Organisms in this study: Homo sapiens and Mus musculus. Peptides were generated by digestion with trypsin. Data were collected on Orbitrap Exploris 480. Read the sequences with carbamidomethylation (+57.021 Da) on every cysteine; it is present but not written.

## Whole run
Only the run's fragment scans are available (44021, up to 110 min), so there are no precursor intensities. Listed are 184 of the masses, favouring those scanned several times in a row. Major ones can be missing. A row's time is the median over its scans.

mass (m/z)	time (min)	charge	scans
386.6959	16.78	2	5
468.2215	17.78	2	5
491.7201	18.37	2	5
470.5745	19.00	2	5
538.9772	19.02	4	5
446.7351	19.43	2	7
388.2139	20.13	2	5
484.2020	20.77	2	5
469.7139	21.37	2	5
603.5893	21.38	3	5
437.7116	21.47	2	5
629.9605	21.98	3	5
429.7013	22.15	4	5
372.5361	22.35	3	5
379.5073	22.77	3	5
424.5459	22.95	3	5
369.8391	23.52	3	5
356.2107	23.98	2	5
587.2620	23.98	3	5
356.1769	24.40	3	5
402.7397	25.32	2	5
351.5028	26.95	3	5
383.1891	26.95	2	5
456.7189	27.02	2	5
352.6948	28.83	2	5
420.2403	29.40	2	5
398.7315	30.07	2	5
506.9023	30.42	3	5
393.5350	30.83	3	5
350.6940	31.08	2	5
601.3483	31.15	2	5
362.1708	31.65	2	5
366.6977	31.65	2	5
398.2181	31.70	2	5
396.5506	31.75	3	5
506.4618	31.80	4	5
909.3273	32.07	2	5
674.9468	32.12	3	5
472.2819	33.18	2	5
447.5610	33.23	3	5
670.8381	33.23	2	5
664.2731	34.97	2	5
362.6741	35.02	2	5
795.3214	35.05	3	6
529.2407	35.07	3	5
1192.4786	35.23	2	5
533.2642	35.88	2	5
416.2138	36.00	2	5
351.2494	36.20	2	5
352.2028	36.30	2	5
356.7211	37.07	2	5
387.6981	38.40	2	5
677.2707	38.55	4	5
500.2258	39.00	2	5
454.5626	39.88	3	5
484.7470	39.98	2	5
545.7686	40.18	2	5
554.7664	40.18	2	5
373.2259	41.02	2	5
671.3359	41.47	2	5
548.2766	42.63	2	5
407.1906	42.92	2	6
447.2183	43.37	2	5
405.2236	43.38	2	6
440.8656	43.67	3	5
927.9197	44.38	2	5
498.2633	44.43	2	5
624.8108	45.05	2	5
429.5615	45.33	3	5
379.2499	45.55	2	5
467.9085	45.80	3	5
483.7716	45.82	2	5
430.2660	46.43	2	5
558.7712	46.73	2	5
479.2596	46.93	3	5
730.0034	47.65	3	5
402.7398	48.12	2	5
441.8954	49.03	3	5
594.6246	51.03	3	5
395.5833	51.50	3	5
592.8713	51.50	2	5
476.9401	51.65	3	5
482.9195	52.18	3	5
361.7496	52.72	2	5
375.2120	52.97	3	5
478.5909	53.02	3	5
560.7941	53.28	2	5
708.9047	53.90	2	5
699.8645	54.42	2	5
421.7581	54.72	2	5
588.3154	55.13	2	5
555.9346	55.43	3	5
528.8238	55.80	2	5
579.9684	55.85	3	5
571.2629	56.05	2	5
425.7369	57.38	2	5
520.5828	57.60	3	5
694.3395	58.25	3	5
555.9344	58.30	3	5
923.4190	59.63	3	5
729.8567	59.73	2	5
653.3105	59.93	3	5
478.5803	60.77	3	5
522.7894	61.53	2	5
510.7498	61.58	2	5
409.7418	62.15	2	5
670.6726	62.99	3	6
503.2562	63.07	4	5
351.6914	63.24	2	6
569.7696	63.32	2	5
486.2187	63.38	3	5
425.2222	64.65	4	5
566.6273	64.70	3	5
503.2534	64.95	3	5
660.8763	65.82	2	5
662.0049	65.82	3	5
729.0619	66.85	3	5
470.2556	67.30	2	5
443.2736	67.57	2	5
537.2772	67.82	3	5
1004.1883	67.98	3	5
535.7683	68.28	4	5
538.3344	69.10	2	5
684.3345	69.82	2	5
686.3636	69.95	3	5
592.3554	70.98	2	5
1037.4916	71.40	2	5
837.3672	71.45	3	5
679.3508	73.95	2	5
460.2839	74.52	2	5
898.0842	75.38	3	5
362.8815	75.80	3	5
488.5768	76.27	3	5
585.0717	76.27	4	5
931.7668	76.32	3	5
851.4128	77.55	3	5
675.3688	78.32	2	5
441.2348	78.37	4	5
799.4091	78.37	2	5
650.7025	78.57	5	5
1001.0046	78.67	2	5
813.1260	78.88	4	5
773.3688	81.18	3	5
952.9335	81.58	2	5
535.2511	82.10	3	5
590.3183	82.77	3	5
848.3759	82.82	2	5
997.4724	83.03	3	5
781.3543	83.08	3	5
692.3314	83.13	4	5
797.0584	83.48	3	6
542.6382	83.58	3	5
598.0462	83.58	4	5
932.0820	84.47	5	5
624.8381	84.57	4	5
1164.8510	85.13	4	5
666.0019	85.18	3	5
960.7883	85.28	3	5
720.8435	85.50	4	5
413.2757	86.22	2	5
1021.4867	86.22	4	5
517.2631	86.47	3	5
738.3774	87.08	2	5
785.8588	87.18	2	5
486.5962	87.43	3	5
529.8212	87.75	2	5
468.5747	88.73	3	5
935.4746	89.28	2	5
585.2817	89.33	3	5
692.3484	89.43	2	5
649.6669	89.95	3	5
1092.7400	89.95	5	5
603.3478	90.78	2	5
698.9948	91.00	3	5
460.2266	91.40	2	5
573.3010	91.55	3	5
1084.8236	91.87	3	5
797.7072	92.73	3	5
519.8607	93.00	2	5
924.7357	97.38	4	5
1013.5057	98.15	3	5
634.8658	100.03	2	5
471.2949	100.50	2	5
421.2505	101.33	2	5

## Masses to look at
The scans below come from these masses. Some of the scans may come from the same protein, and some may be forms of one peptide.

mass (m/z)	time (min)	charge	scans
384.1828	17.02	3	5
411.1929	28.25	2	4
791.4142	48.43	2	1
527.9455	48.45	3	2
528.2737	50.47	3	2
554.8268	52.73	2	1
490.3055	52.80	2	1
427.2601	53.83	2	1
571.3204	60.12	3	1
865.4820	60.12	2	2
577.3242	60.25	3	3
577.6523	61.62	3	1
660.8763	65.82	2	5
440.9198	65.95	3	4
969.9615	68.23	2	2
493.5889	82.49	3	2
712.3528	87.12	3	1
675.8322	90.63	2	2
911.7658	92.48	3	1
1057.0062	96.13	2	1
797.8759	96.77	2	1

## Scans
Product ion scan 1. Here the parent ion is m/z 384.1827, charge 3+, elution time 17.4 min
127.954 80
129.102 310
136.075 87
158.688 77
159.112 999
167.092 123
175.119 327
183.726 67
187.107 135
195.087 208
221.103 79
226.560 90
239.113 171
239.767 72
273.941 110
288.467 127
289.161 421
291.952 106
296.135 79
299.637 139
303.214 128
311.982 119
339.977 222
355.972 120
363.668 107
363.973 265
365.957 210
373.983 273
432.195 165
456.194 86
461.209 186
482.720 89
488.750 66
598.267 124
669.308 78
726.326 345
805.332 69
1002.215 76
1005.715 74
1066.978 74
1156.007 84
Putative peptide: SVTHGAHGDGGR
Est. probability: 99%
Other candidates: -
Matched peaks:
| m/z | ion |
|---|---|
| 159.112 | a2 |
| 289.161 | y3 |
| 726.326 | y8 |
| 175.119 | y1 |
| 195.087 | int HG |
| 461.209 | y5 |
| 239.113 | int TH |
| 432.195 | y9(2+) |
| 299.637 | y6(2+) |
| 187.107 | b2 |
| 288.467 | y9(3+) |
| 598.267 | y6 |
| 167.092 | int HG-CO |
| 363.668 | y8(2+) |
| 482.720 | y10(2+) |
| 221.103 | int TH-H2O |
| 296.135 | int THG |
| 669.308 | y7 |

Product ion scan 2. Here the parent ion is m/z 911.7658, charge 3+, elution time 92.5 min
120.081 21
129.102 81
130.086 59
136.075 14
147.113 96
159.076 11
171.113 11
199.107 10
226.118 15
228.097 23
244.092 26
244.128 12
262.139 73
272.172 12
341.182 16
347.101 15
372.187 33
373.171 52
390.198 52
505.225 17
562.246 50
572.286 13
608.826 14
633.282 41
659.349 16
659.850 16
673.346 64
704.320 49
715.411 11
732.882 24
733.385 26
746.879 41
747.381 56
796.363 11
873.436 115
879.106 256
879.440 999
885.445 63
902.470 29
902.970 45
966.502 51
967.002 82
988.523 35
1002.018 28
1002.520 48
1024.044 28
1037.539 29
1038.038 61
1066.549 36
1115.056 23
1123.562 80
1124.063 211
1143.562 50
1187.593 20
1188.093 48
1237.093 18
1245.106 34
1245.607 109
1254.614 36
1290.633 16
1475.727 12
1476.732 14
Putative peptide: ASSLLSRFS[Phospho]REEFPTLQAAGDQDK
Est. probability: 65%
Other candidates: ASS[Phospho]LLSRFSREEFPTLQAAGDQDK (20%); ASSLLS[Phospho]RFSREEFPTLQAAGDQDK (10%)
The doubt is over which residue is modified.
Matched peaks, assuming the first:
| m/z | ion |
|---|---|
| 879.106 | precursor-H3PO4(3+) |
| 1124.063 | b21-H3PO4(2+) 13C |
| 147.113 | y1 |
| 967.002 | b17-H3PO4(2+) 13C |
| 129.102 | y1-H2O |
| 1123.562 | b21-H3PO4(2+) |
| 262.139 | y2 |
| 673.346 | b12-H3PO4(2+) |
| 1038.038 | b19-H3PO4(2+) 13C |
| 130.086 | y1-NH3 |
| 747.381 | b13-H3PO4(2+) 13C |
| 373.171 | y3-NH3 |
| 390.198 | y3 |
| 966.502 | b17-H3PO4(2+) |
| 562.246 | y5 |
| 1143.562 | y11 |
| 704.320 | y7 |
| 1002.520 | b18-H3PO4(2+) 13C |
| 1188.093 | b22-H3PO4(2+) 13C |
| 902.970 | b16-H3PO4(2+) 13C |
| 746.879 | b13-H3PO4(2+) |
| 633.282 | y6 |
| 1245.106 | b23-H3PO4(2+) |
| 372.187 | y3-H2O |
| 902.470 | b16-H3PO4(2+) |
| 1037.539 | b19-H3PO4(2+) |
| 1002.018 | b18-H3PO4(2+) |
| 244.092 | int AGD |
| 228.097 | b3-H2O |
| 120.081 | Imm-F |
| 1187.593 | b22-H3PO4(2+) |
| 505.225 | y4 |
| 341.182 | b4-H2O |
| 1290.633 | y12 |
| 608.826 | b11-H3PO4(2+) |
| 572.286 | y11(2+) |
| 244.128 | y2-H2O |
| 159.076 | b2 |
| 715.411 | b7 |

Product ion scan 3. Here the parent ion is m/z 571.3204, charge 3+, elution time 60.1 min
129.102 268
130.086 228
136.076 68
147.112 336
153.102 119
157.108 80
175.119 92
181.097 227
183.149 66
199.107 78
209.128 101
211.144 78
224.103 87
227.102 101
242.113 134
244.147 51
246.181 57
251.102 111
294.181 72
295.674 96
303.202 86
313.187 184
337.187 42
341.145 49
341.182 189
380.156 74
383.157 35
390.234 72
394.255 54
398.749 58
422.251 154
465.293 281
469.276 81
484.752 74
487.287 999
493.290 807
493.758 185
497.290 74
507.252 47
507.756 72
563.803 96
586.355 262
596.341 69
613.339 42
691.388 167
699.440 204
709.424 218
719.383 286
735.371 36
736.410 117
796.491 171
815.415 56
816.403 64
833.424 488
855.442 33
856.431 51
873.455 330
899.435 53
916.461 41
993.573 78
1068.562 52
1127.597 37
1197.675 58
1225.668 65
Putative peptide: RPPAAPENT[Dehydrated]PLVPSGVK
Est. probability: 90%
Other candidates: -
Matched peaks:
| m/z | ion |
|---|---|
| 487.287 | y5 |
| 493.290 | b5 |
| 833.424 | b8 |
| 147.112 | y1 |
| 719.383 | b7 |
| 465.293 | a5 |
| 129.102 | y1-H2O |
| 586.355 | y6 |
| 130.086 | y1-NH3 |
| 181.097 | int T[Dehydrated]P |
| 699.440 | y7 |
| 341.182 | int VPSG |
| 796.491 | y8 |
| 691.388 | a7 |
| 422.251 | b4 |
| 242.113 | int PSG |
| 153.102 | int T[Dehydrated]P-CO |
| 227.102 | int PE |
| 563.803 | b11(2+) |
| 295.674 | b6(2+) |
| 224.103 | int PSG-H2O |
| 303.202 | y3 |
| 469.276 | y5-H2O |
| 199.107 | int PE-CO |
| 211.144 | int PL |
| 993.573 | y10 |
| 497.290 | y10(2+) |
| 390.234 | y4 |
| 294.181 | int T[Dehydrated]PL |
| 183.149 | int PL-CO |
| 1225.668 | b12 |
| 816.403 | b8-NH3 |
| 398.749 | y8(2+) |
| 1197.675 | a12 |
| 246.181 | y2 |
| 815.415 | b8-H2O |
| 394.255 | a4 |
| 899.435 | b9-NH3 |
| 244.147 | y5(2+) |
| 341.145 | int PEN |
| 613.339 | b12(2+) |
| 337.187 | int PPAA |
| 916.461 | b9 |

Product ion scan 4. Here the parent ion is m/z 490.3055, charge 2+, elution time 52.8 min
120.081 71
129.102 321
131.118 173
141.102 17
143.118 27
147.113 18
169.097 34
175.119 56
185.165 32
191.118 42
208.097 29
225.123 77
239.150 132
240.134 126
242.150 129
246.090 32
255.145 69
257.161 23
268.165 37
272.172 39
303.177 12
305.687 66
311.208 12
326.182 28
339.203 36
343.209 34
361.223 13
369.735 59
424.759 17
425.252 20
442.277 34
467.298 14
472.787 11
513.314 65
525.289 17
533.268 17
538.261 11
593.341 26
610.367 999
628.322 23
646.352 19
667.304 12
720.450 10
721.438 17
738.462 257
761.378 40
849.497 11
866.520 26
Putative peptide: LQPKQPLR
Est. probability: 90%
Other candidates: -
Matched peaks:
| m/z | ion |
|---|---|
| 738.462 | y6 |
| 242.150 | b2 |
| 225.123 | b2-NH3 |
| 513.314 | y4 |
| 369.735 | y6(2+) |
| 175.119 | y1 |
| 339.203 | b3 |
| 866.520 | y7 |
| 257.161 | y4(2+) |
| 425.252 | y7-NH3(2+) |
| 721.438 | y6-NH3 |
| 467.298 | b4 |
| 361.223 | y6-NH3(2+) |
| 311.208 | a3 |
| 849.497 | y7-NH3 |

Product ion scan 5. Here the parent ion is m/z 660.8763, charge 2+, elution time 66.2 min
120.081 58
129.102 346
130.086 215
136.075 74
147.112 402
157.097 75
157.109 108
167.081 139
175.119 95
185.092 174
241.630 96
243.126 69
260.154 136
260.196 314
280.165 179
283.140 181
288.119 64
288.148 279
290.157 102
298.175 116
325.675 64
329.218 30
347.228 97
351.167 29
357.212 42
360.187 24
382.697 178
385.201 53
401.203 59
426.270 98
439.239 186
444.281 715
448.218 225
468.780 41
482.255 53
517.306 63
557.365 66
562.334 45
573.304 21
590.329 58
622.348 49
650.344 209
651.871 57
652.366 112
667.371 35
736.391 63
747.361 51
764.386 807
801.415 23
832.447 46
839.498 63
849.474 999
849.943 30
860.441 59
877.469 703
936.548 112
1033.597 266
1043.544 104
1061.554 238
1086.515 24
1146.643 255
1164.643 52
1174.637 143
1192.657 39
Putative peptide: RMPPPANLPSLK
Est. probability: 99%
Other candidates: -
Matched peaks:
| m/z | ion |
|---|---|
| 849.474 | a8 |
| 764.386 | b7 |
| 444.281 | y4 |
| 877.469 | b8 |
| 147.112 | y1 |
| 129.102 | y1-H2O |
| 260.196 | y2 |
| 288.148 | b2 |
| 1033.597 | y10 |
| 1146.643 | y11-H2O |
| 1061.554 | b10 |
| 130.086 | y1-NH3 |
| 650.344 | b6 |
| 439.239 | b8(2+) |
| 283.140 | int PAN |
| 280.165 | int LPS-H2O |
| 382.697 | b7(2+) |
| 185.092 | int PS |
| 1174.637 | b11 |
| 167.081 | int PS-H2O |
| 260.154 | a2 |
| 298.175 | int LPS |
| 652.366 | precursor-NH3(2+) |
| 936.548 | y9 |
| 1043.544 | b10-H2O |
| 426.270 | y4-H2O |
| 347.228 | y3 |
| 157.097 | int PS-CO |
| 557.365 | y5 |
| 325.675 | b6(2+) |
| 736.391 | a7 |
| 839.498 | y8 |
| 517.306 | y10(2+) |
| 860.441 | b8-NH3 |
| 590.329 | int PPPANL |
| 651.871 | precursor-H2O(2+) |
| 482.255 | b4 |
| 385.201 | b3 |
| 1164.643 | y11 |
| 747.361 | b7-NH3 |
| 622.348 | a6 |
| 468.780 | y9(2+) |
| 329.218 | y3-H2O |

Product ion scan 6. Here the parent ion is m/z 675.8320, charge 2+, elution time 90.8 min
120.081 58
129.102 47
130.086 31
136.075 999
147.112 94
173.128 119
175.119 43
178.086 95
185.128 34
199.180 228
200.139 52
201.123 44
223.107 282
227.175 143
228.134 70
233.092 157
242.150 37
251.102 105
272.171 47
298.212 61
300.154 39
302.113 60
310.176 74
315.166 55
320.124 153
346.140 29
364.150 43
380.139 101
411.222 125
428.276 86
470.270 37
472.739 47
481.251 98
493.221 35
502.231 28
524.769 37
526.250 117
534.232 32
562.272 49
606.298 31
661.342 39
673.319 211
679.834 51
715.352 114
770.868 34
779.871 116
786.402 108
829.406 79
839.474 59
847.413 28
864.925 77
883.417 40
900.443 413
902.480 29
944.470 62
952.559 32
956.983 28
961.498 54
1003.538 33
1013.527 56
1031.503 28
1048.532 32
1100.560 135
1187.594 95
Putative peptide: YSSLNLFDTYK
Est. probability: 99%
Other candidates: -
Matched peaks:
| m/z | ion |
|---|---|
| 136.075 | Imm-Y |
| 900.443 | y7 |
| 223.107 | a2 |
| 673.319 | y5 |
| 233.092 | b2-H2O |
| 320.124 | b3-H2O |
| 1100.560 | y9 |
| 411.222 | y3 |
| 173.128 | int SL-CO |
| 526.250 | y4 |
| 786.402 | y6 |
| 251.102 | b2 |
| 1187.594 | y10 |
| 147.112 | y1 |
| 310.176 | y2 |
| 228.134 | int LN |
| 120.081 | Imm-F |
| 1013.527 | y8 |
| 315.166 | int SLN |
| 200.139 | int LN-CO |
| 129.102 | y1-H2O |
| 201.123 | int SL |
| 364.150 | int FDT |
| 883.417 | y7-NH3 |
| 130.086 | y1-NH3 |
| 346.140 | int FDT-H2O |

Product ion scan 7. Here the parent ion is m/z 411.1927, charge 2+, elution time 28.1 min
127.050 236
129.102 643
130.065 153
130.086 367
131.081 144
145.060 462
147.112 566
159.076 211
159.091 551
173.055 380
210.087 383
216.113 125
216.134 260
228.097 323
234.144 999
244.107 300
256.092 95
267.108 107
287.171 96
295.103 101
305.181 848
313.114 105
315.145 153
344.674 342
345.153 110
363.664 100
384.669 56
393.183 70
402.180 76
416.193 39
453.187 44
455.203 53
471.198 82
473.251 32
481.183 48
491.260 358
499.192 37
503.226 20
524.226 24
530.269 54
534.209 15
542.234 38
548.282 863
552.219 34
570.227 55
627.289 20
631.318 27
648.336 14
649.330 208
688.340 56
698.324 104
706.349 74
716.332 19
Putative peptide: DGTGWASK
Est. probability: 99%
Other candidates: -
Matched peaks:
| m/z | ion |
|---|---|
| 234.144 | y2 |
| 548.282 | y5 |
| 305.181 | y3 |
| 129.102 | y1-H2O |
| 147.112 | y1 |
| 159.091 | Imm-W |
| 145.060 | a2 |
| 173.055 | b2 |
| 130.086 | y1-NH3 |
| 491.260 | y4 |
| 344.674 | y7-H2O(2+) |
| 244.107 | int GW |
| 216.134 | y2-H2O |
| 159.076 | int GT |
| 649.330 | y6 |
| 315.145 | int GWA |
| 131.081 | int GT-CO |
| 216.113 | int GW-CO |
| 345.153 | int TGW |
| 313.114 | b4-H2O |
| 287.171 | y3-H2O |
| 256.092 | b3-H2O |
| 402.180 | int GTGW |
| 706.349 | y7 |
| 688.340 | y7-H2O |
| 570.227 | b6-H2O |
| 530.269 | y5-H2O |
| 416.193 | int TGWA |
| 499.192 | b5-H2O |
| 473.251 | y4-H2O |
| 631.318 | y6-H2O |

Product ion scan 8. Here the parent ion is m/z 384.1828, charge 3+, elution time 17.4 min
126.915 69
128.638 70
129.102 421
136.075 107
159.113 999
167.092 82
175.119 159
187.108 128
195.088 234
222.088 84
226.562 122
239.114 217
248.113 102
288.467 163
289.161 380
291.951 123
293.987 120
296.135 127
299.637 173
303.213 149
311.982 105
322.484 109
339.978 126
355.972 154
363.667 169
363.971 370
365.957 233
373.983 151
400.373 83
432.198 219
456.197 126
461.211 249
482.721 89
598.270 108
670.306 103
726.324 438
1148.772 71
The same precursor as scan 1 and at about the same time. Shared peaks include that scan's y5, y6, y6(2+), y8, y8(2+), y9(2+), y9(3+) and y10(2+).
Putative peptide: SVTHGAHGDGGR
Est. probability: 99%
Other candidates: -
Matched peaks:
| m/z | ion |
|---|---|
| 159.113 | a2 |
| 726.324 | y8 |
| 289.161 | y3 |
| 461.211 | y5 |
| 195.088 | int HG |
| 432.198 | y9(2+) |
| 239.114 | int TH |
| 299.637 | y6(2+) |
| 363.667 | y8(2+) |
| 288.467 | y9(3+) |
| 175.119 | y1 |
| 187.108 | b2 |
| 296.135 | int THG |
| 598.270 | y6 |
| 482.721 | y10(2+) |
| 167.092 | int HG-CO |

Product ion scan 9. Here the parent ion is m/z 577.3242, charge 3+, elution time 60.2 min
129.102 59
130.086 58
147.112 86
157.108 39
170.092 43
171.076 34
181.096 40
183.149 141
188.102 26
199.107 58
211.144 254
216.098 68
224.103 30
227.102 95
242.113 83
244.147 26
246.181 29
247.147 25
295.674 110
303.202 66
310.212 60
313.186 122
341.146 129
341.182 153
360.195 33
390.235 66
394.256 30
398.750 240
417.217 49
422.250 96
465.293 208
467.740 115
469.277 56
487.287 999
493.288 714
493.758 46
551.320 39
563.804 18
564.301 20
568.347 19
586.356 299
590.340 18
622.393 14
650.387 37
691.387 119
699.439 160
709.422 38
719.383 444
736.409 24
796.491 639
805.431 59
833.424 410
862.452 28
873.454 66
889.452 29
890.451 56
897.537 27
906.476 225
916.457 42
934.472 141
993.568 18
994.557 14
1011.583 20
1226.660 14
Compared with scan 3, this peptide measures about 18.01 Da heavier. Shared peaks include scan 3's y3, y4, y5, y5(2+), y6, y7, y8 and y8(2+). Moved by the same mass: that scan's b9 to 934.472, y10 to 1011.583.
Putative peptide: RPPAAPENTPLVPSGVK
Est. probability: 99%
Other candidates: -
Matched peaks:
| m/z | ion |
|---|---|
| 487.287 | y5 |
| 493.288 | b5 |
| 796.491 | y8 |
| 719.383 | b7 |
| 833.424 | b8 |
| 586.356 | y6 |
| 211.144 | int PL |
| 398.750 | y8(2+) |
| 906.476 | a9 |
| 465.293 | a5 |
| 699.439 | y7 |
| 341.182 | int VPSG |
| 934.472 | b9 |
| 183.149 | int PL-CO |
| 341.146 | int PEN |
| 691.387 | a7 |
| 467.740 | b9(2+) |
| 295.674 | b6(2+) |
| 422.250 | b4 |
| 227.102 | int PE |
| 147.112 | y1 |
| 242.113 | int PSG |
| 216.098 | int NT |
| 303.202 | y3 |
| 390.235 | y4 |
| 310.212 | int PLV |
| 129.102 | y1-H2O |
| 805.431 | a8 |
| 130.086 | y1-NH3 |
| 199.107 | int TP |
| 469.277 | y5-H2O |
| 417.217 | b8(2+) |
| 916.457 | b9-H2O |
| 181.096 | int TP-H2O |
| 551.320 | int PLVPSG |
| 360.195 | b7(2+) |
| 224.103 | int PSG-H2O |
| 394.256 | a4 |
| 246.181 | y2 |
| 897.537 | y9 |
| 244.147 | y5(2+) |
| 188.102 | int NT-CO |
| 247.147 | b5(2+) |
| 1011.583 | y10 |
| 564.301 | b11-H2O(2+) 13C |
| 568.347 | y6-H2O |
| 563.804 | b11-H2O(2+) |
| 993.568 | y10-H2O |
| 590.340 | b6 |
| 994.557 | y10-NH3 |
| 1226.660 | b12-NH3 |

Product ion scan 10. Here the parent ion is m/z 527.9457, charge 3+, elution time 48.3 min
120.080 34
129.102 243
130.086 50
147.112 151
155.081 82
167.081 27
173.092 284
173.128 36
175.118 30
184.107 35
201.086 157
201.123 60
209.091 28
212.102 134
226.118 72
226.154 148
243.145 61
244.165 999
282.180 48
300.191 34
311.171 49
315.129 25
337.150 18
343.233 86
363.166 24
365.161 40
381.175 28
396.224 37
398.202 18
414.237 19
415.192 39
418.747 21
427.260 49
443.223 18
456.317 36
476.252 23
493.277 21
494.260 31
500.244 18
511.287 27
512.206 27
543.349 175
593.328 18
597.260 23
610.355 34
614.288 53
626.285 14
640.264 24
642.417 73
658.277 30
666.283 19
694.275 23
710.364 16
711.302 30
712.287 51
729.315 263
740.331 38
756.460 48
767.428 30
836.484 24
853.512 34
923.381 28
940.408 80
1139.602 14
Putative peptide: AENKGNDPNVSLVPK
Est. probability: 99%
Other candidates: -
Matched peaks:
| m/z | ion |
|---|---|
| 244.165 | y2 |
| 173.092 | a2 |
| 729.315 | b7 |
| 129.102 | y1-H2O |
| 543.349 | y5 |
| 201.086 | b2 |
| 147.112 | y1 |
| 226.154 | y2-H2O |
| 212.102 | int PN |
| 343.233 | y3 |
| 940.408 | b9 |
| 642.417 | y6 |
| 243.145 | int NK |
| 201.123 | int SL |
| 614.288 | b6 |
| 712.287 | b7-NH3 |
| 130.086 | y1-NH3 |
| 427.260 | y8(2+) |
| 311.171 | int PNV |
| 282.180 | int VSL-H2O |
| 756.460 | y7 |
| 365.161 | b7(2+) |
| 415.192 | int KGND |
| 173.128 | int SL-CO |
| 456.317 | y4 |
| 184.107 | int PN-CO |
| 853.512 | y8 |
| 300.191 | int VSL |
| 610.355 | int PNVSLV |
| 711.302 | b7-H2O |
| 923.381 | b9-NH3 |
| 511.287 | int PNVSL |
| 315.129 | b3 |
| 836.484 | y8-NH3 |
| 597.260 | b6-NH3 |
| 418.747 | y8-NH3(2+) |
| 443.223 | b4 |
| 500.244 | b5 |
| 398.202 | int PNVS |
| 1139.602 | y11 |

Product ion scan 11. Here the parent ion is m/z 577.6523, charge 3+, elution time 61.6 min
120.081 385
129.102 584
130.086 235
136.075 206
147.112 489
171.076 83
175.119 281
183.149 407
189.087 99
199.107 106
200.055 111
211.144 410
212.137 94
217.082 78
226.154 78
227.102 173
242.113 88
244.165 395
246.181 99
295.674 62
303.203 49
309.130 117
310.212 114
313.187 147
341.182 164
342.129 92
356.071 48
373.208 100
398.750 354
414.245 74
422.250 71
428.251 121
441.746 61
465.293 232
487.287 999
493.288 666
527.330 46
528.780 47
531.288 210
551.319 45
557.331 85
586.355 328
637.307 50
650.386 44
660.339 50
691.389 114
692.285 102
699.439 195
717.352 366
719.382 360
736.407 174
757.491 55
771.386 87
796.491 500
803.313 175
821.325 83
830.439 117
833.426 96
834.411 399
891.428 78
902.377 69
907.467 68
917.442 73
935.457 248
Compared with scan 9, the neutral mass is about 0.98 Da heavier. Shared peaks include scan 9's y1, y2, y3, y5, y6, y7, y8 and y8(2+). Shifted by that mass: scan 9's b8 to 834.411, b9 to 935.457.
Putative peptide: RPPAAPEN[Deamidated]TPLVPSGVK
Est. probability: 99%
Other candidates: -
Matched peaks:
| m/z | ion |
|---|---|
| 487.287 | y5 |
| 493.288 | b5 |
| 129.102 | y1-H2O |
| 796.491 | y8 |
| 147.112 | y1 |
| 211.144 | int PL |
| 183.149 | int PL-CO |
| 834.411 | b8 |
| 719.382 | b7 |
| 398.750 | y8(2+) |
| 586.355 | y6 |
| 935.457 | b9 |
| 130.086 | y1-NH3 |
| 465.293 | a5 |
| 699.439 | y7 |
| 227.102 | int PE |
| 341.182 | int VPSG |
| 310.212 | int PLV |
| 691.389 | a7 |
| 199.107 | int TP |
| 373.208 | y4-NH3 |
| 189.087 | int N[Deamidated]T-CO |
| 246.181 | y2 |
| 342.129 | int PEN[Deamidated] |
| 242.113 | int PSG |
| 217.082 | int N[Deamidated]T |
| 917.442 | b9-H2O |
| 422.250 | b4 |
| 907.467 | a9 |
| 295.674 | b6(2+) |
| 303.203 | y3 |
| 551.319 | int PLVPSG |

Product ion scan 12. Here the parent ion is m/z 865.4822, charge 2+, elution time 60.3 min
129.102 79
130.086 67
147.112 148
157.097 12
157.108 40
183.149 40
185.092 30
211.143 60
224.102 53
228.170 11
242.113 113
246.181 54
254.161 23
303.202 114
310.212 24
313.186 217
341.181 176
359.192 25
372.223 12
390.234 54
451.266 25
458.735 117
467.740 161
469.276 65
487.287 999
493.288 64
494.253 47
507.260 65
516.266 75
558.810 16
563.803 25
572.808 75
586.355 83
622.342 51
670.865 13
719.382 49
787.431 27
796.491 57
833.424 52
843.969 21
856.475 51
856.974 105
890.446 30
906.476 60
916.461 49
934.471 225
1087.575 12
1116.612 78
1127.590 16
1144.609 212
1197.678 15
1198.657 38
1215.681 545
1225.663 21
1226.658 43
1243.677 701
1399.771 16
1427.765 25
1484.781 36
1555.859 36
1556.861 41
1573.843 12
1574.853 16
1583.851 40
Same neutral mass as scan 9, in a different charge state and at about the same time. Shared peaks include scan 9's b9(2+), y1, y2, y3, y4, y5, y6 and y8.
Putative peptide: RPPAAPENTPLVPSGVK
Est. probability: 99%
Other candidates: -
Matched peaks:
| m/z | ion |
|---|---|
| 487.287 | y5 |
| 1243.677 | b12 |
| 1215.681 | a12 |
| 934.471 | b9 |
| 1144.609 | b11 |
| 341.181 | int VPSG |
| 467.740 | b9(2+) |
| 147.112 | y1 |
| 458.735 | b9-H2O(2+) |
| 303.202 | y3 |
| 242.113 | int PSG |
| 856.974 | precursor-NH3(2+) |
| 586.355 | y6 |
| 129.102 | y1-H2O |
| 1116.612 | a11 |
| 572.808 | b11(2+) |
| 516.266 | b10(2+) |
| 130.086 | y1-NH3 |
| 507.260 | b10-H2O(2+) |
| 469.276 | y5-H2O |
| 493.288 | b5 |
| 906.476 | a9 |
| 211.143 | int PL |
| 796.491 | y8 |
| 390.234 | y4 |
| 246.181 | y2 |
| 224.102 | int PSG-H2O |
| 833.424 | b8 |
| 622.342 | b12(2+) |
| 856.475 | precursor-H2O(2+) |
| 719.382 | b7 |
| 916.461 | b9-H2O |
| 1226.658 | b12-NH3 |
| 1556.861 | y16-H2O 13C |
| 1583.851 | b16 |
| 183.149 | int PL-CO |
| 1555.859 | y16-H2O |
| 1484.781 | b15 |
| 185.092 | int PS |
| 787.431 | y16(2+) |
| 563.803 | b11-H2O(2+) |
| 1427.765 | b14 |
| 310.212 | int PLV |
| 254.161 | b2 |
| 1225.663 | b12-H2O |
| 1399.771 | a14 |
| 1574.853 | y16 13C |
| 1127.590 | b11-NH3 |
| 670.865 | b13(2+) |
| 1573.843 | y16 |
| 372.223 | y4-H2O |
| 157.097 | int GV |
| 228.170 | y2-H2O |

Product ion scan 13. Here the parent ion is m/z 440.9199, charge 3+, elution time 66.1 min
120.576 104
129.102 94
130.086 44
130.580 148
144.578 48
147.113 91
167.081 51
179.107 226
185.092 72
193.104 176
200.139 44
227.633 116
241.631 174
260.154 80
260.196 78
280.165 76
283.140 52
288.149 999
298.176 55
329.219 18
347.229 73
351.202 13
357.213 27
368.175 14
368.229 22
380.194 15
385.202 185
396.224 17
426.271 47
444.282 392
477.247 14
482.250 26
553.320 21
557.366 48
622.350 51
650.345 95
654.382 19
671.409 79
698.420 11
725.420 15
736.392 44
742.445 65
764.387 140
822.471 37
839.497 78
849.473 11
The same neutral mass as scan 5, in a different charge state and at about the same time. Shared peaks include scan 5's b6, b7, y1, y2, y3, y4, y5 and y8.
Putative peptide: RMPPPANLPSLK
Est. probability: 99%
Other candidates: -
Matched peaks:
| m/z | ion |
|---|---|
| 288.149 | b2 |
| 444.282 | y4 |
| 385.202 | b3 |
| 193.104 | b3(2+) |
| 241.631 | b4(2+) |
| 764.387 | b7 |
| 650.345 | b6 |
| 129.102 | y1-H2O |
| 147.113 | y1 |
| 260.154 | a2 |
| 671.409 | y6 |
| 839.497 | y8 |
| 260.196 | y2 |
| 280.165 | int LPS-H2O |
| 347.229 | y3 |
| 185.092 | int PS |
| 742.445 | y7 |
| 298.176 | int LPS |
| 283.140 | int PAN |
| 622.350 | a6 |
| 167.081 | int PS-H2O |
| 557.366 | y5 |
| 144.578 | b2(2+) |
| 426.271 | y4-H2O |
| 736.392 | a7 |
| 130.086 | y1-NH3 |
| 822.471 | y8-NH3 |
| 482.250 | b4 |
| 654.382 | y6-NH3 |
| 329.219 | y3-H2O |
| 396.224 | int PANL |
| 725.420 | y7-NH3 |
| 380.194 | int PPAN |
| 368.175 | b3-NH3 |
| 477.247 | int PPPAN |

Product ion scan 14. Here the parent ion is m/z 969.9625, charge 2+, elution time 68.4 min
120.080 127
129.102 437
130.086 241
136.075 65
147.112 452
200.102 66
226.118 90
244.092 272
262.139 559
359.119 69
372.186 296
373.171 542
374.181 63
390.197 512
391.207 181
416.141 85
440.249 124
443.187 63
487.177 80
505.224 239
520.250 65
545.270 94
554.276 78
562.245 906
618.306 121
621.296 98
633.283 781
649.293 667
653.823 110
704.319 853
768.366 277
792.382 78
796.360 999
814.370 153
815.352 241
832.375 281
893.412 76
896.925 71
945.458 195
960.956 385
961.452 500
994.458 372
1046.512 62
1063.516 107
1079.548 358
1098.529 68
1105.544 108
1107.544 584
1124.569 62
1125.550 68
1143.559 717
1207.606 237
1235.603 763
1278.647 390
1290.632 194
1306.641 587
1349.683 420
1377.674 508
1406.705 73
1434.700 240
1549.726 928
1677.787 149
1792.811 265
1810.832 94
Putative peptide: FSREEFPTLQAAGDQDK
Est. probability: 99%
Other candidates: -
Matched peaks:
| m/z | ion |
|---|---|
| 796.360 | b6 |
| 1549.726 | b14 |
| 562.245 | y5 |
| 704.319 | y7 |
| 633.283 | y6 |
| 1235.603 | b10 |
| 1143.559 | y11 |
| 649.293 | b5 |
| 1306.641 | b11 |
| 1107.544 | b9 |
| 262.139 | y2 |
| 373.171 | y3-NH3 |
| 390.197 | y3 |
| 1377.674 | b12 |
| 961.452 | precursor-NH3(2+) |
| 147.112 | y1 |
| 129.102 | y1-H2O |
| 1349.683 | a12 |
| 1278.647 | a11 |
| 960.956 | precursor-H2O(2+) |
| 994.458 | b8 |
| 1079.548 | a9 |
| 372.186 | y3-H2O |
| 832.375 | y8 |
| 768.366 | a6 |
| 244.092 | int DQ |
| 1792.811 | b16 |
| 815.352 | y8-NH3 |
| 130.086 | y1-NH3 |
| 1434.700 | b13 |
| 505.224 | y4 |
| 1207.606 | a10 |
| 945.458 | y9 |
| 1290.632 | y12 |
| 391.207 | b3 |
| 814.370 | y8-H2O |
| 1677.787 | b15 |
| 120.080 | Imm-F |
| 440.249 | int PTLQ |
| 618.306 | b10(2+) |
| 653.823 | b11(2+) |
| 621.296 | a5 |
| 545.270 | b9-H2O(2+) |
| 416.141 | int GDQD |
| 554.276 | b9(2+) |
| 893.412 | b7 |
| 1406.705 | a13 |
| 359.119 | int DQD |
| 1125.550 | y11-H2O |
| 200.102 | int QA |
| 520.250 | b4 |
| 374.181 | b3-NH3 |
| 1046.512 | y10 |

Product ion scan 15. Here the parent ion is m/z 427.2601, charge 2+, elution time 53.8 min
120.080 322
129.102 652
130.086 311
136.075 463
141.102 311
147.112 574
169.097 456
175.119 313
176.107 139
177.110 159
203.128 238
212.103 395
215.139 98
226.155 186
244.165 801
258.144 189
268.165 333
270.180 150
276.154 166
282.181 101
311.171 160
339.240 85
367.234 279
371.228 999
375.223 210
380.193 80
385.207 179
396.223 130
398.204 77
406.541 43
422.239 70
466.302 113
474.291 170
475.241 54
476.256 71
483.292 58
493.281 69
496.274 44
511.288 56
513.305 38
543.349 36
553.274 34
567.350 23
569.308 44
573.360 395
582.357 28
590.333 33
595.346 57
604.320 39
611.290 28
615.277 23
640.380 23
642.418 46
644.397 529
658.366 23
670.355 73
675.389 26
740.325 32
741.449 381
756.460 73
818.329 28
Relative to scan 10, the neutral mass is about 728.31 Da lighter. Recurring here: that scan's y1, y2, y5, y6 and y7. Shifted by that mass: scan 10's b9 to 212.103 (b2 here).
Putative peptide: PNVSLVPK
Est. probability: 99%
Other candidates: -
Matched peaks:
| m/z | ion |
|---|---|
| 244.165 | y2 |
| 129.102 | y1-H2O |
| 147.112 | y1 |
| 212.103 | b2 |
| 130.086 | y1-NH3 |
| 226.155 | y2-H2O |
| 311.171 | b3 |
| 380.193 | b4-H2O |
| 398.204 | b4 |
| 756.460 | y7 |
| 493.281 | b5-H2O |
| 483.292 | a5 |
| 511.288 | b5 |
| 642.418 | y6 |
| 543.349 | y5 |

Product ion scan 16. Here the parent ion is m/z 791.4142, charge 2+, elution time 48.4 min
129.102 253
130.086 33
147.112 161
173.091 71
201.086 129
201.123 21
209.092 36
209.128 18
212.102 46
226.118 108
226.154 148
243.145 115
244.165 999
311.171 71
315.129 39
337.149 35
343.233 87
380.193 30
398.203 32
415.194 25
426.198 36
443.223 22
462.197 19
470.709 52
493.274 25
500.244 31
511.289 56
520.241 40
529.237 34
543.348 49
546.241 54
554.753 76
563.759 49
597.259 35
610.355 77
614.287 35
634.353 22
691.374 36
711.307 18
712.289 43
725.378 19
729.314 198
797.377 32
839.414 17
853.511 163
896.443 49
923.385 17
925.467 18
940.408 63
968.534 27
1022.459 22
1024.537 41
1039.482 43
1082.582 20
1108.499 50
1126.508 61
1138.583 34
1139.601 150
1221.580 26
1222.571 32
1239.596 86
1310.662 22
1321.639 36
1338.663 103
Same neutral mass as scan 10, at another charge and at about the same time. The peaks in common include that scan's b7, b9, y1, y2, y3, y5, y8 and y11.
Putative peptide: AENKGNDPNVSLVPK
Est. probability: 99%
Other candidates: -
Matched peaks:
| m/z | ion |
|---|---|
| 244.165 | y2 |
| 129.102 | y1-H2O |
| 729.314 | b7 |
| 853.511 | y8 |
| 147.112 | y1 |
| 1139.601 | y11 |
| 226.154 | y2-H2O |
| 201.086 | b2 |
| 243.145 | int NK |
| 1338.663 | b13 |
| 343.233 | y3 |
| 1239.596 | b12 |
| 610.355 | int PNVSLV |
| 554.753 | b11-H2O(2+) |
| 311.171 | int PNV |
| 173.091 | a2 |
| 940.408 | b9 |
| 1126.508 | b11 |
| 511.289 | int PNVSL |
| 470.709 | b9(2+) |
| 1108.499 | b11-H2O |
| 543.348 | y5 |
| 563.759 | b11(2+) |
| 212.102 | int PN |
| 1039.482 | b10 |
| 712.289 | b7-NH3 |
| 520.241 | b10(2+) |
| 315.129 | b3 |
| 691.374 | y13(2+) |
| 1321.639 | b13-NH3 |
| 426.198 | b4-NH3 |
| 597.259 | b6-NH3 |
| 614.287 | b6 |
| 130.086 | y1-NH3 |
| 398.203 | int PNVS |
| 1222.571 | b12-NH3 |
| 500.244 | b5 |
| 968.534 | y9 |
| 1221.580 | b12-H2O |
| 415.194 | int KGND |
| 443.223 | b4 |
| 634.353 | y12(2+) |
| 1310.662 | a13 |
| 1022.459 | b10-NH3 |
| 201.123 | int SL |
| 1082.582 | y10 |
| 462.197 | b9-NH3(2+) |
| 711.307 | b7-H2O |
| 923.385 | b9-NH3 |

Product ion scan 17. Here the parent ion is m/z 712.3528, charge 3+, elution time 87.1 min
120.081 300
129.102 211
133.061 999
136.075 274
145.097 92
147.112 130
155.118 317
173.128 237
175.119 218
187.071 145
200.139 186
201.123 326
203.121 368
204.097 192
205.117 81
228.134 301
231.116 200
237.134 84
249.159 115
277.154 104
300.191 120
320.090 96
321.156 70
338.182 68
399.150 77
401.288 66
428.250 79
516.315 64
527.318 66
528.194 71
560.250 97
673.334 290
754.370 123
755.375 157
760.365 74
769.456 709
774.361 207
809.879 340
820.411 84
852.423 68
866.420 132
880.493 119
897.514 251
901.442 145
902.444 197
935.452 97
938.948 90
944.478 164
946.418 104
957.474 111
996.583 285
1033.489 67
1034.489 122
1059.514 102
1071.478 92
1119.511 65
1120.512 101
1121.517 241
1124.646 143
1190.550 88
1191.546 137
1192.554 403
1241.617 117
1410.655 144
Putative peptide: KDGQMLPGEDEPLHALVTAN
Est. probability: 90%
Other candidates: -
Matched peaks:
| m/z | ion |
|---|---|
| 133.061 | y1 |
| 809.879 | b15(2+) |
| 673.334 | b6 |
| 774.361 | b14(2+) |
| 204.097 | y2 |
| 187.071 | y2-NH3 |
| 1410.655 | b13 |
| 866.420 | b16(2+) |
| 957.474 | b18-H2O(2+) |
| 560.250 | b5 |
| 1071.478 | b10 |
| 399.150 | int PGED |
| 528.194 | int PGEDE |

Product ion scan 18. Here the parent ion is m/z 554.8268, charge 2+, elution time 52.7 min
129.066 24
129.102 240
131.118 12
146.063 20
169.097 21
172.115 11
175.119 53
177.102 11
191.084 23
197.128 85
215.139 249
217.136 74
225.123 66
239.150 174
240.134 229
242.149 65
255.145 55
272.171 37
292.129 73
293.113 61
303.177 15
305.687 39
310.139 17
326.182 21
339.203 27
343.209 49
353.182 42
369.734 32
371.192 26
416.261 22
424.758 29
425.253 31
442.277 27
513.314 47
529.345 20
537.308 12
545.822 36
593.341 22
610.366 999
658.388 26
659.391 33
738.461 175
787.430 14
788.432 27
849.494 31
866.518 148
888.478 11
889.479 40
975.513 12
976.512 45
Putative peptide: EIQKPAVAPR
Est. probability: 99%
Other candidates: -
Matched peaks:
| m/z | ion |
|---|---|
| 610.366 | y6 |
| 215.139 | a2 |
| 738.461 | y7 |
| 866.518 | y8 |
| 225.123 | b2-H2O |
| 242.149 | int IQ |
| 255.145 | y2-NH3 |
| 175.119 | y1 |
| 343.209 | y3 |
| 513.314 | y5 |
| 353.182 | b3-H2O |
| 305.687 | y6(2+) |
| 272.171 | y2 |
| 545.822 | precursor-H2O(2+) |
| 369.734 | y7(2+) |
| 849.494 | y8-NH3 |
| 425.253 | y4-NH3 |
| 339.203 | int PAVA |
| 442.277 | y4 |
| 371.192 | b3 |
| 593.341 | y6-NH3 |
| 326.182 | y3-NH3 |
| 169.097 | int PA |

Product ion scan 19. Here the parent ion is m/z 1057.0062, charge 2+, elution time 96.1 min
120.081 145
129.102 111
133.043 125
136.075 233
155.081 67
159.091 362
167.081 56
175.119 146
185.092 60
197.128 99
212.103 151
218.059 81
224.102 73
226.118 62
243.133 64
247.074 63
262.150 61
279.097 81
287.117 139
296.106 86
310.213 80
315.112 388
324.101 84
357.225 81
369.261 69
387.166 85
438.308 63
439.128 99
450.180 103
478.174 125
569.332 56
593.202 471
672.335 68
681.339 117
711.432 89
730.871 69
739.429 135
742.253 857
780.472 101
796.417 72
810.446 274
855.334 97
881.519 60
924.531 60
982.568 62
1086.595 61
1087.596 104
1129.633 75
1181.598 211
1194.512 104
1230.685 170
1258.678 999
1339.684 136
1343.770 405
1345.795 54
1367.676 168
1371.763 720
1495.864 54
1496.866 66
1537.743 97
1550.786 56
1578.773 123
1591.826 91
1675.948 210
Putative peptide: SIRPQVVTTFELPGCYDM
Est. probability: 90%
Other candidates: -
Matched peaks:
| m/z | ion |
|---|---|
| 1258.678 | b11 |
| 742.253 | y6 |
| 1371.763 | b12 |
| 593.202 | int PGCYD |
| 1343.770 | a12 |
| 315.112 | int PGC |
| 136.075 | Imm-Y |
| 1230.685 | a11 |
| 120.081 | Imm-F |
| 478.174 | int PGCY |
| 133.043 | Imm-C(cam) |
| 780.472 | b7 |
| 439.128 | int CYD |
| 855.334 | y7 |
| 357.225 | b3 |
| 1129.633 | b10 |
| 247.074 | y2-H2O |
| 982.568 | b9 |
| 881.519 | b8 |

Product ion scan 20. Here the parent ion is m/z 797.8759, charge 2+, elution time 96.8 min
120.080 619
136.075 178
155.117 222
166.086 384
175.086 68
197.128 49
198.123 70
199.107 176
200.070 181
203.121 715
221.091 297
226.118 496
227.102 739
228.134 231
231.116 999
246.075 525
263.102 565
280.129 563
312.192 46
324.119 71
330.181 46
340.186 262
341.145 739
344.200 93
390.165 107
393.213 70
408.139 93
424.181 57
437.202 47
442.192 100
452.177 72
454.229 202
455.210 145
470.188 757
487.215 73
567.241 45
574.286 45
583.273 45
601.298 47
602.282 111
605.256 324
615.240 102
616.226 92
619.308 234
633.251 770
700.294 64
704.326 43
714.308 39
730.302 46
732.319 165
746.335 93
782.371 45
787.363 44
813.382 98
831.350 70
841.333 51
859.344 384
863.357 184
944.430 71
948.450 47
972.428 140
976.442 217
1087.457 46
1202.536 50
Putative peptide: VMIPQDEYPEINF
Est. probability: 99%
Other candidates: -
Matched peaks:
| m/z | ion |
|---|---|
| 231.116 | b2 |
| 633.251 | int PQDEY |
| 470.188 | int PQDE |
| 341.145 | int PQD |
| 203.121 | a2 |
| 120.080 | Imm-F |
| 263.102 | y2-NH3 |
| 280.129 | y2 |
| 166.086 | y1 |
| 340.186 | int PEI |
| 619.308 | y5 |
| 976.442 | b8 |
| 454.229 | int IPQD |
| 136.075 | Imm-Y |
| 602.282 | y5-NH3 |
| 390.165 | int EYP |
| 813.382 | b7 |
| 408.139 | int DEY |
| 344.200 | b3 |
| 393.213 | y3 |
| 1202.536 | b10 |
| 948.450 | a8 |
| 601.298 | y5-H2O |
| 730.302 | int PQDEYP |
| 782.371 | y6 |

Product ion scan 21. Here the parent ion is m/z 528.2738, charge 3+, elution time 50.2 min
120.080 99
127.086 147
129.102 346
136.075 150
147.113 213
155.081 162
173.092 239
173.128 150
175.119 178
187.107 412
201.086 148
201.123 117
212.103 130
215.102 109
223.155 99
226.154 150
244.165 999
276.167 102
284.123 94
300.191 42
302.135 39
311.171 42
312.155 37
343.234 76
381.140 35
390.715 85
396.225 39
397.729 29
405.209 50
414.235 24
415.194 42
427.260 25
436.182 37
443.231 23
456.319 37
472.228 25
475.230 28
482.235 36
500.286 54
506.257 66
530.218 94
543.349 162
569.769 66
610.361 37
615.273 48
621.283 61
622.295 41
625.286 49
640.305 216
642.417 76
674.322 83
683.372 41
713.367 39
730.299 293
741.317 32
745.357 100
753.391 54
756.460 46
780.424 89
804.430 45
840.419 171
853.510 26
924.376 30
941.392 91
Against scan 10, this peptide measures about 0.98 Da heavier. Shared peaks include scan 10's y2, y3, y4, y5, y6, y7, y8 and y8(2+). Moved by the same mass: scan 10's b6 to 615.273, b7 to 730.299, b9 to 941.392.
Putative peptide: AENKGN[Deamidated]DPNVSLVPK
Est. probability: 80%
Other candidates: AEN[Deamidated]KGNDPNVSLVPK (15%)
The doubt is over which residue is modified.
Matched peaks, assuming the first:
| m/z | ion |
|---|---|
| 244.165 | y2 |
| 129.102 | y1-H2O |
| 730.299 | b7 |
| 173.092 | a2 |
| 147.113 | y1 |
| 543.349 | y5 |
| 226.154 | y2-H2O |
| 201.086 | b2 |
| 941.392 | b9 |
| 343.234 | y3 |
| 642.417 | y6 |
| 615.273 | b6 |
| 756.460 | y7 |
| 415.194 | int NKGN[Deamidated] |
| 311.171 | int PNV |
| 300.191 | int VSL |
| 456.319 | y4 |
| 482.235 | b5-H2O |
| 924.376 | b9-NH3 |
| 853.510 | y8 |
| 427.260 | y8(2+) |
| 414.235 | int NVSL |

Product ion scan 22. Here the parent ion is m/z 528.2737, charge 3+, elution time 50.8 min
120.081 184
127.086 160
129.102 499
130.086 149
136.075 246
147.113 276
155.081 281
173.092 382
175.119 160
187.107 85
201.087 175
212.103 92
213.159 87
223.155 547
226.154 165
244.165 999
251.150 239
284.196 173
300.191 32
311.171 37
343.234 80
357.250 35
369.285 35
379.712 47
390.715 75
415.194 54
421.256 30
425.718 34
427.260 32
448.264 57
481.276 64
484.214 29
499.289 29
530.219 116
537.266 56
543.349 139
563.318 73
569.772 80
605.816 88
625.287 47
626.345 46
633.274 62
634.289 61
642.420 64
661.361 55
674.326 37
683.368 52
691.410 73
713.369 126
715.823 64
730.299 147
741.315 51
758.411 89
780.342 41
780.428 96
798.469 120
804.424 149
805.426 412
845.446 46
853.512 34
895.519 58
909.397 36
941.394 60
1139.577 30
Against scan 10, the neutral mass is about 0.98 Da heavier. The peaks in common include scan 10's b2, y1, y2, y3, y5, y6, y8 and y8(2+). Shifted by that mass: that scan's b7 to 730.299, b9 to 941.394.
Putative peptide: AENKGN[Deamidated]DPNVSLVPK
Est. probability: 50%
Other candidates: AEN[Deamidated]KGNDPNVSLVPK (45%)
The doubt is over which residue is modified.
Matched peaks, assuming the first:
| m/z | ion |
|---|---|
| 244.165 | y2 |
| 129.102 | y1-H2O |
| 173.092 | a2 |
| 147.113 | y1 |
| 201.087 | b2 |
| 226.154 | y2-H2O |
| 130.086 | y1-NH3 |
| 730.299 | b7 |
| 543.349 | y5 |
| 343.234 | y3 |
| 642.420 | y6 |
| 941.394 | b9 |
| 415.194 | int NKGN[Deamidated] |
| 311.171 | int PNV |
| 853.512 | y8 |
| 300.191 | int VSL |
| 427.260 | y8(2+) |

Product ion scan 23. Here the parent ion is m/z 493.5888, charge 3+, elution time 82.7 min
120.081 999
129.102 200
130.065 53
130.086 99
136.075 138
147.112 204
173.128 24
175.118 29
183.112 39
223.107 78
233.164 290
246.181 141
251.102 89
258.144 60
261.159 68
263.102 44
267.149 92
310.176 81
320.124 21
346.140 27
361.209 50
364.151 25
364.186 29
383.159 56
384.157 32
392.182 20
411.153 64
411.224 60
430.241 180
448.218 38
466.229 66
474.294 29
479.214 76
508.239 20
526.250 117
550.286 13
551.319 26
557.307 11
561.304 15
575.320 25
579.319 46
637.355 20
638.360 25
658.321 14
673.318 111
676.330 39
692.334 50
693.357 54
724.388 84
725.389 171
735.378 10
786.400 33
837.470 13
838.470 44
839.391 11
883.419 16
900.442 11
Relative to scan 6, this peptide measures about 128.10 Da heavier. The peaks in common include scan 6's y1, y2, y3, y4, y5, y6 and y7.
Putative peptide: KYSSLNLFDTYK
Est. probability: 99%
Other candidates: -
Matched peaks:
| m/z | ion |
|---|---|
| 120.081 | Imm-F |
| 233.164 | int LF-CO |
| 147.112 | y1 |
| 129.102 | y1-H2O |
| 136.075 | Imm-Y |
| 526.250 | y4 |
| 673.318 | y5 |
| 130.086 | y1-NH3 |
| 251.102 | int YS |
| 310.176 | y2 |
| 223.107 | int YS-CO |
| 261.159 | int LF |
| 466.229 | b4 |
| 411.224 | y3 |
| 693.357 | b6 |
| 579.319 | b5 |
| 263.102 | int FD |
| 676.330 | b6-NH3 |
| 448.218 | b4-H2O |
| 786.400 | y6 |
| 346.140 | int FDT-H2O |
| 551.319 | a5 |
| 364.151 | int FDT |
| 508.239 | y4-H2O |
| 883.419 | y7-NH3 |
| 561.304 | b5-H2O |
| 900.442 | y7 |

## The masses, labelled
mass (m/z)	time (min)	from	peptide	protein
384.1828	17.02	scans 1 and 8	SVTHGAHGDGGR	PRRC2A
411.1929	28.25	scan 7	DGTGWASK	PRRC2A (or a close relative)
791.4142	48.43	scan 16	AENKGNDPNVSLVPK	PRRC2A
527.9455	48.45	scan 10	AENKGNDPNVSLVPK	PRRC2A
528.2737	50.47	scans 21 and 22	AENKGN[Deamidated]DPNVSLVPK (site uncertain)	PRRC2A
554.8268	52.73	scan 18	EIQKPAVAPR	PRRC2A
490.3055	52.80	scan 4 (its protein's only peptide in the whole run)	LQPKQPLR	MED16 (rests on one peptide)
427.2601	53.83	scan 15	PNVSLVPK	PRRC2A
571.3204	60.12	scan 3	RPPAAPENT[Dehydrated]PLVPSGVK	PRRC2A
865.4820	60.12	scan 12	RPPAAPENTPLVPSGVK	PRRC2A
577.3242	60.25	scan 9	RPPAAPENTPLVPSGVK	PRRC2A
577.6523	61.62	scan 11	RPPAAPEN[Deamidated]TPLVPSGVK	PRRC2A
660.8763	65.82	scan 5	RMPPPANLPSLK	PRRC2A (or a close relative)
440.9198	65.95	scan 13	RMPPPANLPSLK	PRRC2A (or a close relative)
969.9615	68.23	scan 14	FSREEFPTLQAAGDQDK	PRRC2A
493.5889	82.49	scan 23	KYSSLNLFDTYK	PRRC2A
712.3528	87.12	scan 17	KDGQMLPGEDEPLHALVTAN	SF1
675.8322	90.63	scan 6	YSSLNLFDTYK	PRRC2A
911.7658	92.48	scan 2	ASSLLSRFS[Phospho]REEFPTLQAAGDQDK (site uncertain)	PRRC2A
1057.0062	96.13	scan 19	SIRPQVVTTFELPGCYDM	CPSF1
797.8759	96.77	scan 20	VMIPQDEYPEINF	SF1

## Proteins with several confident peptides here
- Scans 1, 2, 3, 5, 6, 7, 8, 9, 10, 11, 12, 13, 14, 15, 16, 18, 21, 22 and 23: 11 peptides of Protein PRRC2A (PRRC2A, P48634). These scans cover residues 16-27, 32-41, 55-89, 124-140 and 146-181 of its 2157 residues. 2 of the peptides could also come from a close relative.
- Scans 17 and 20: 2 peptides of Splicing factor 1 (SF1, Q15637). These scans cover residues 140-152 and 191-210 of its 639 residues.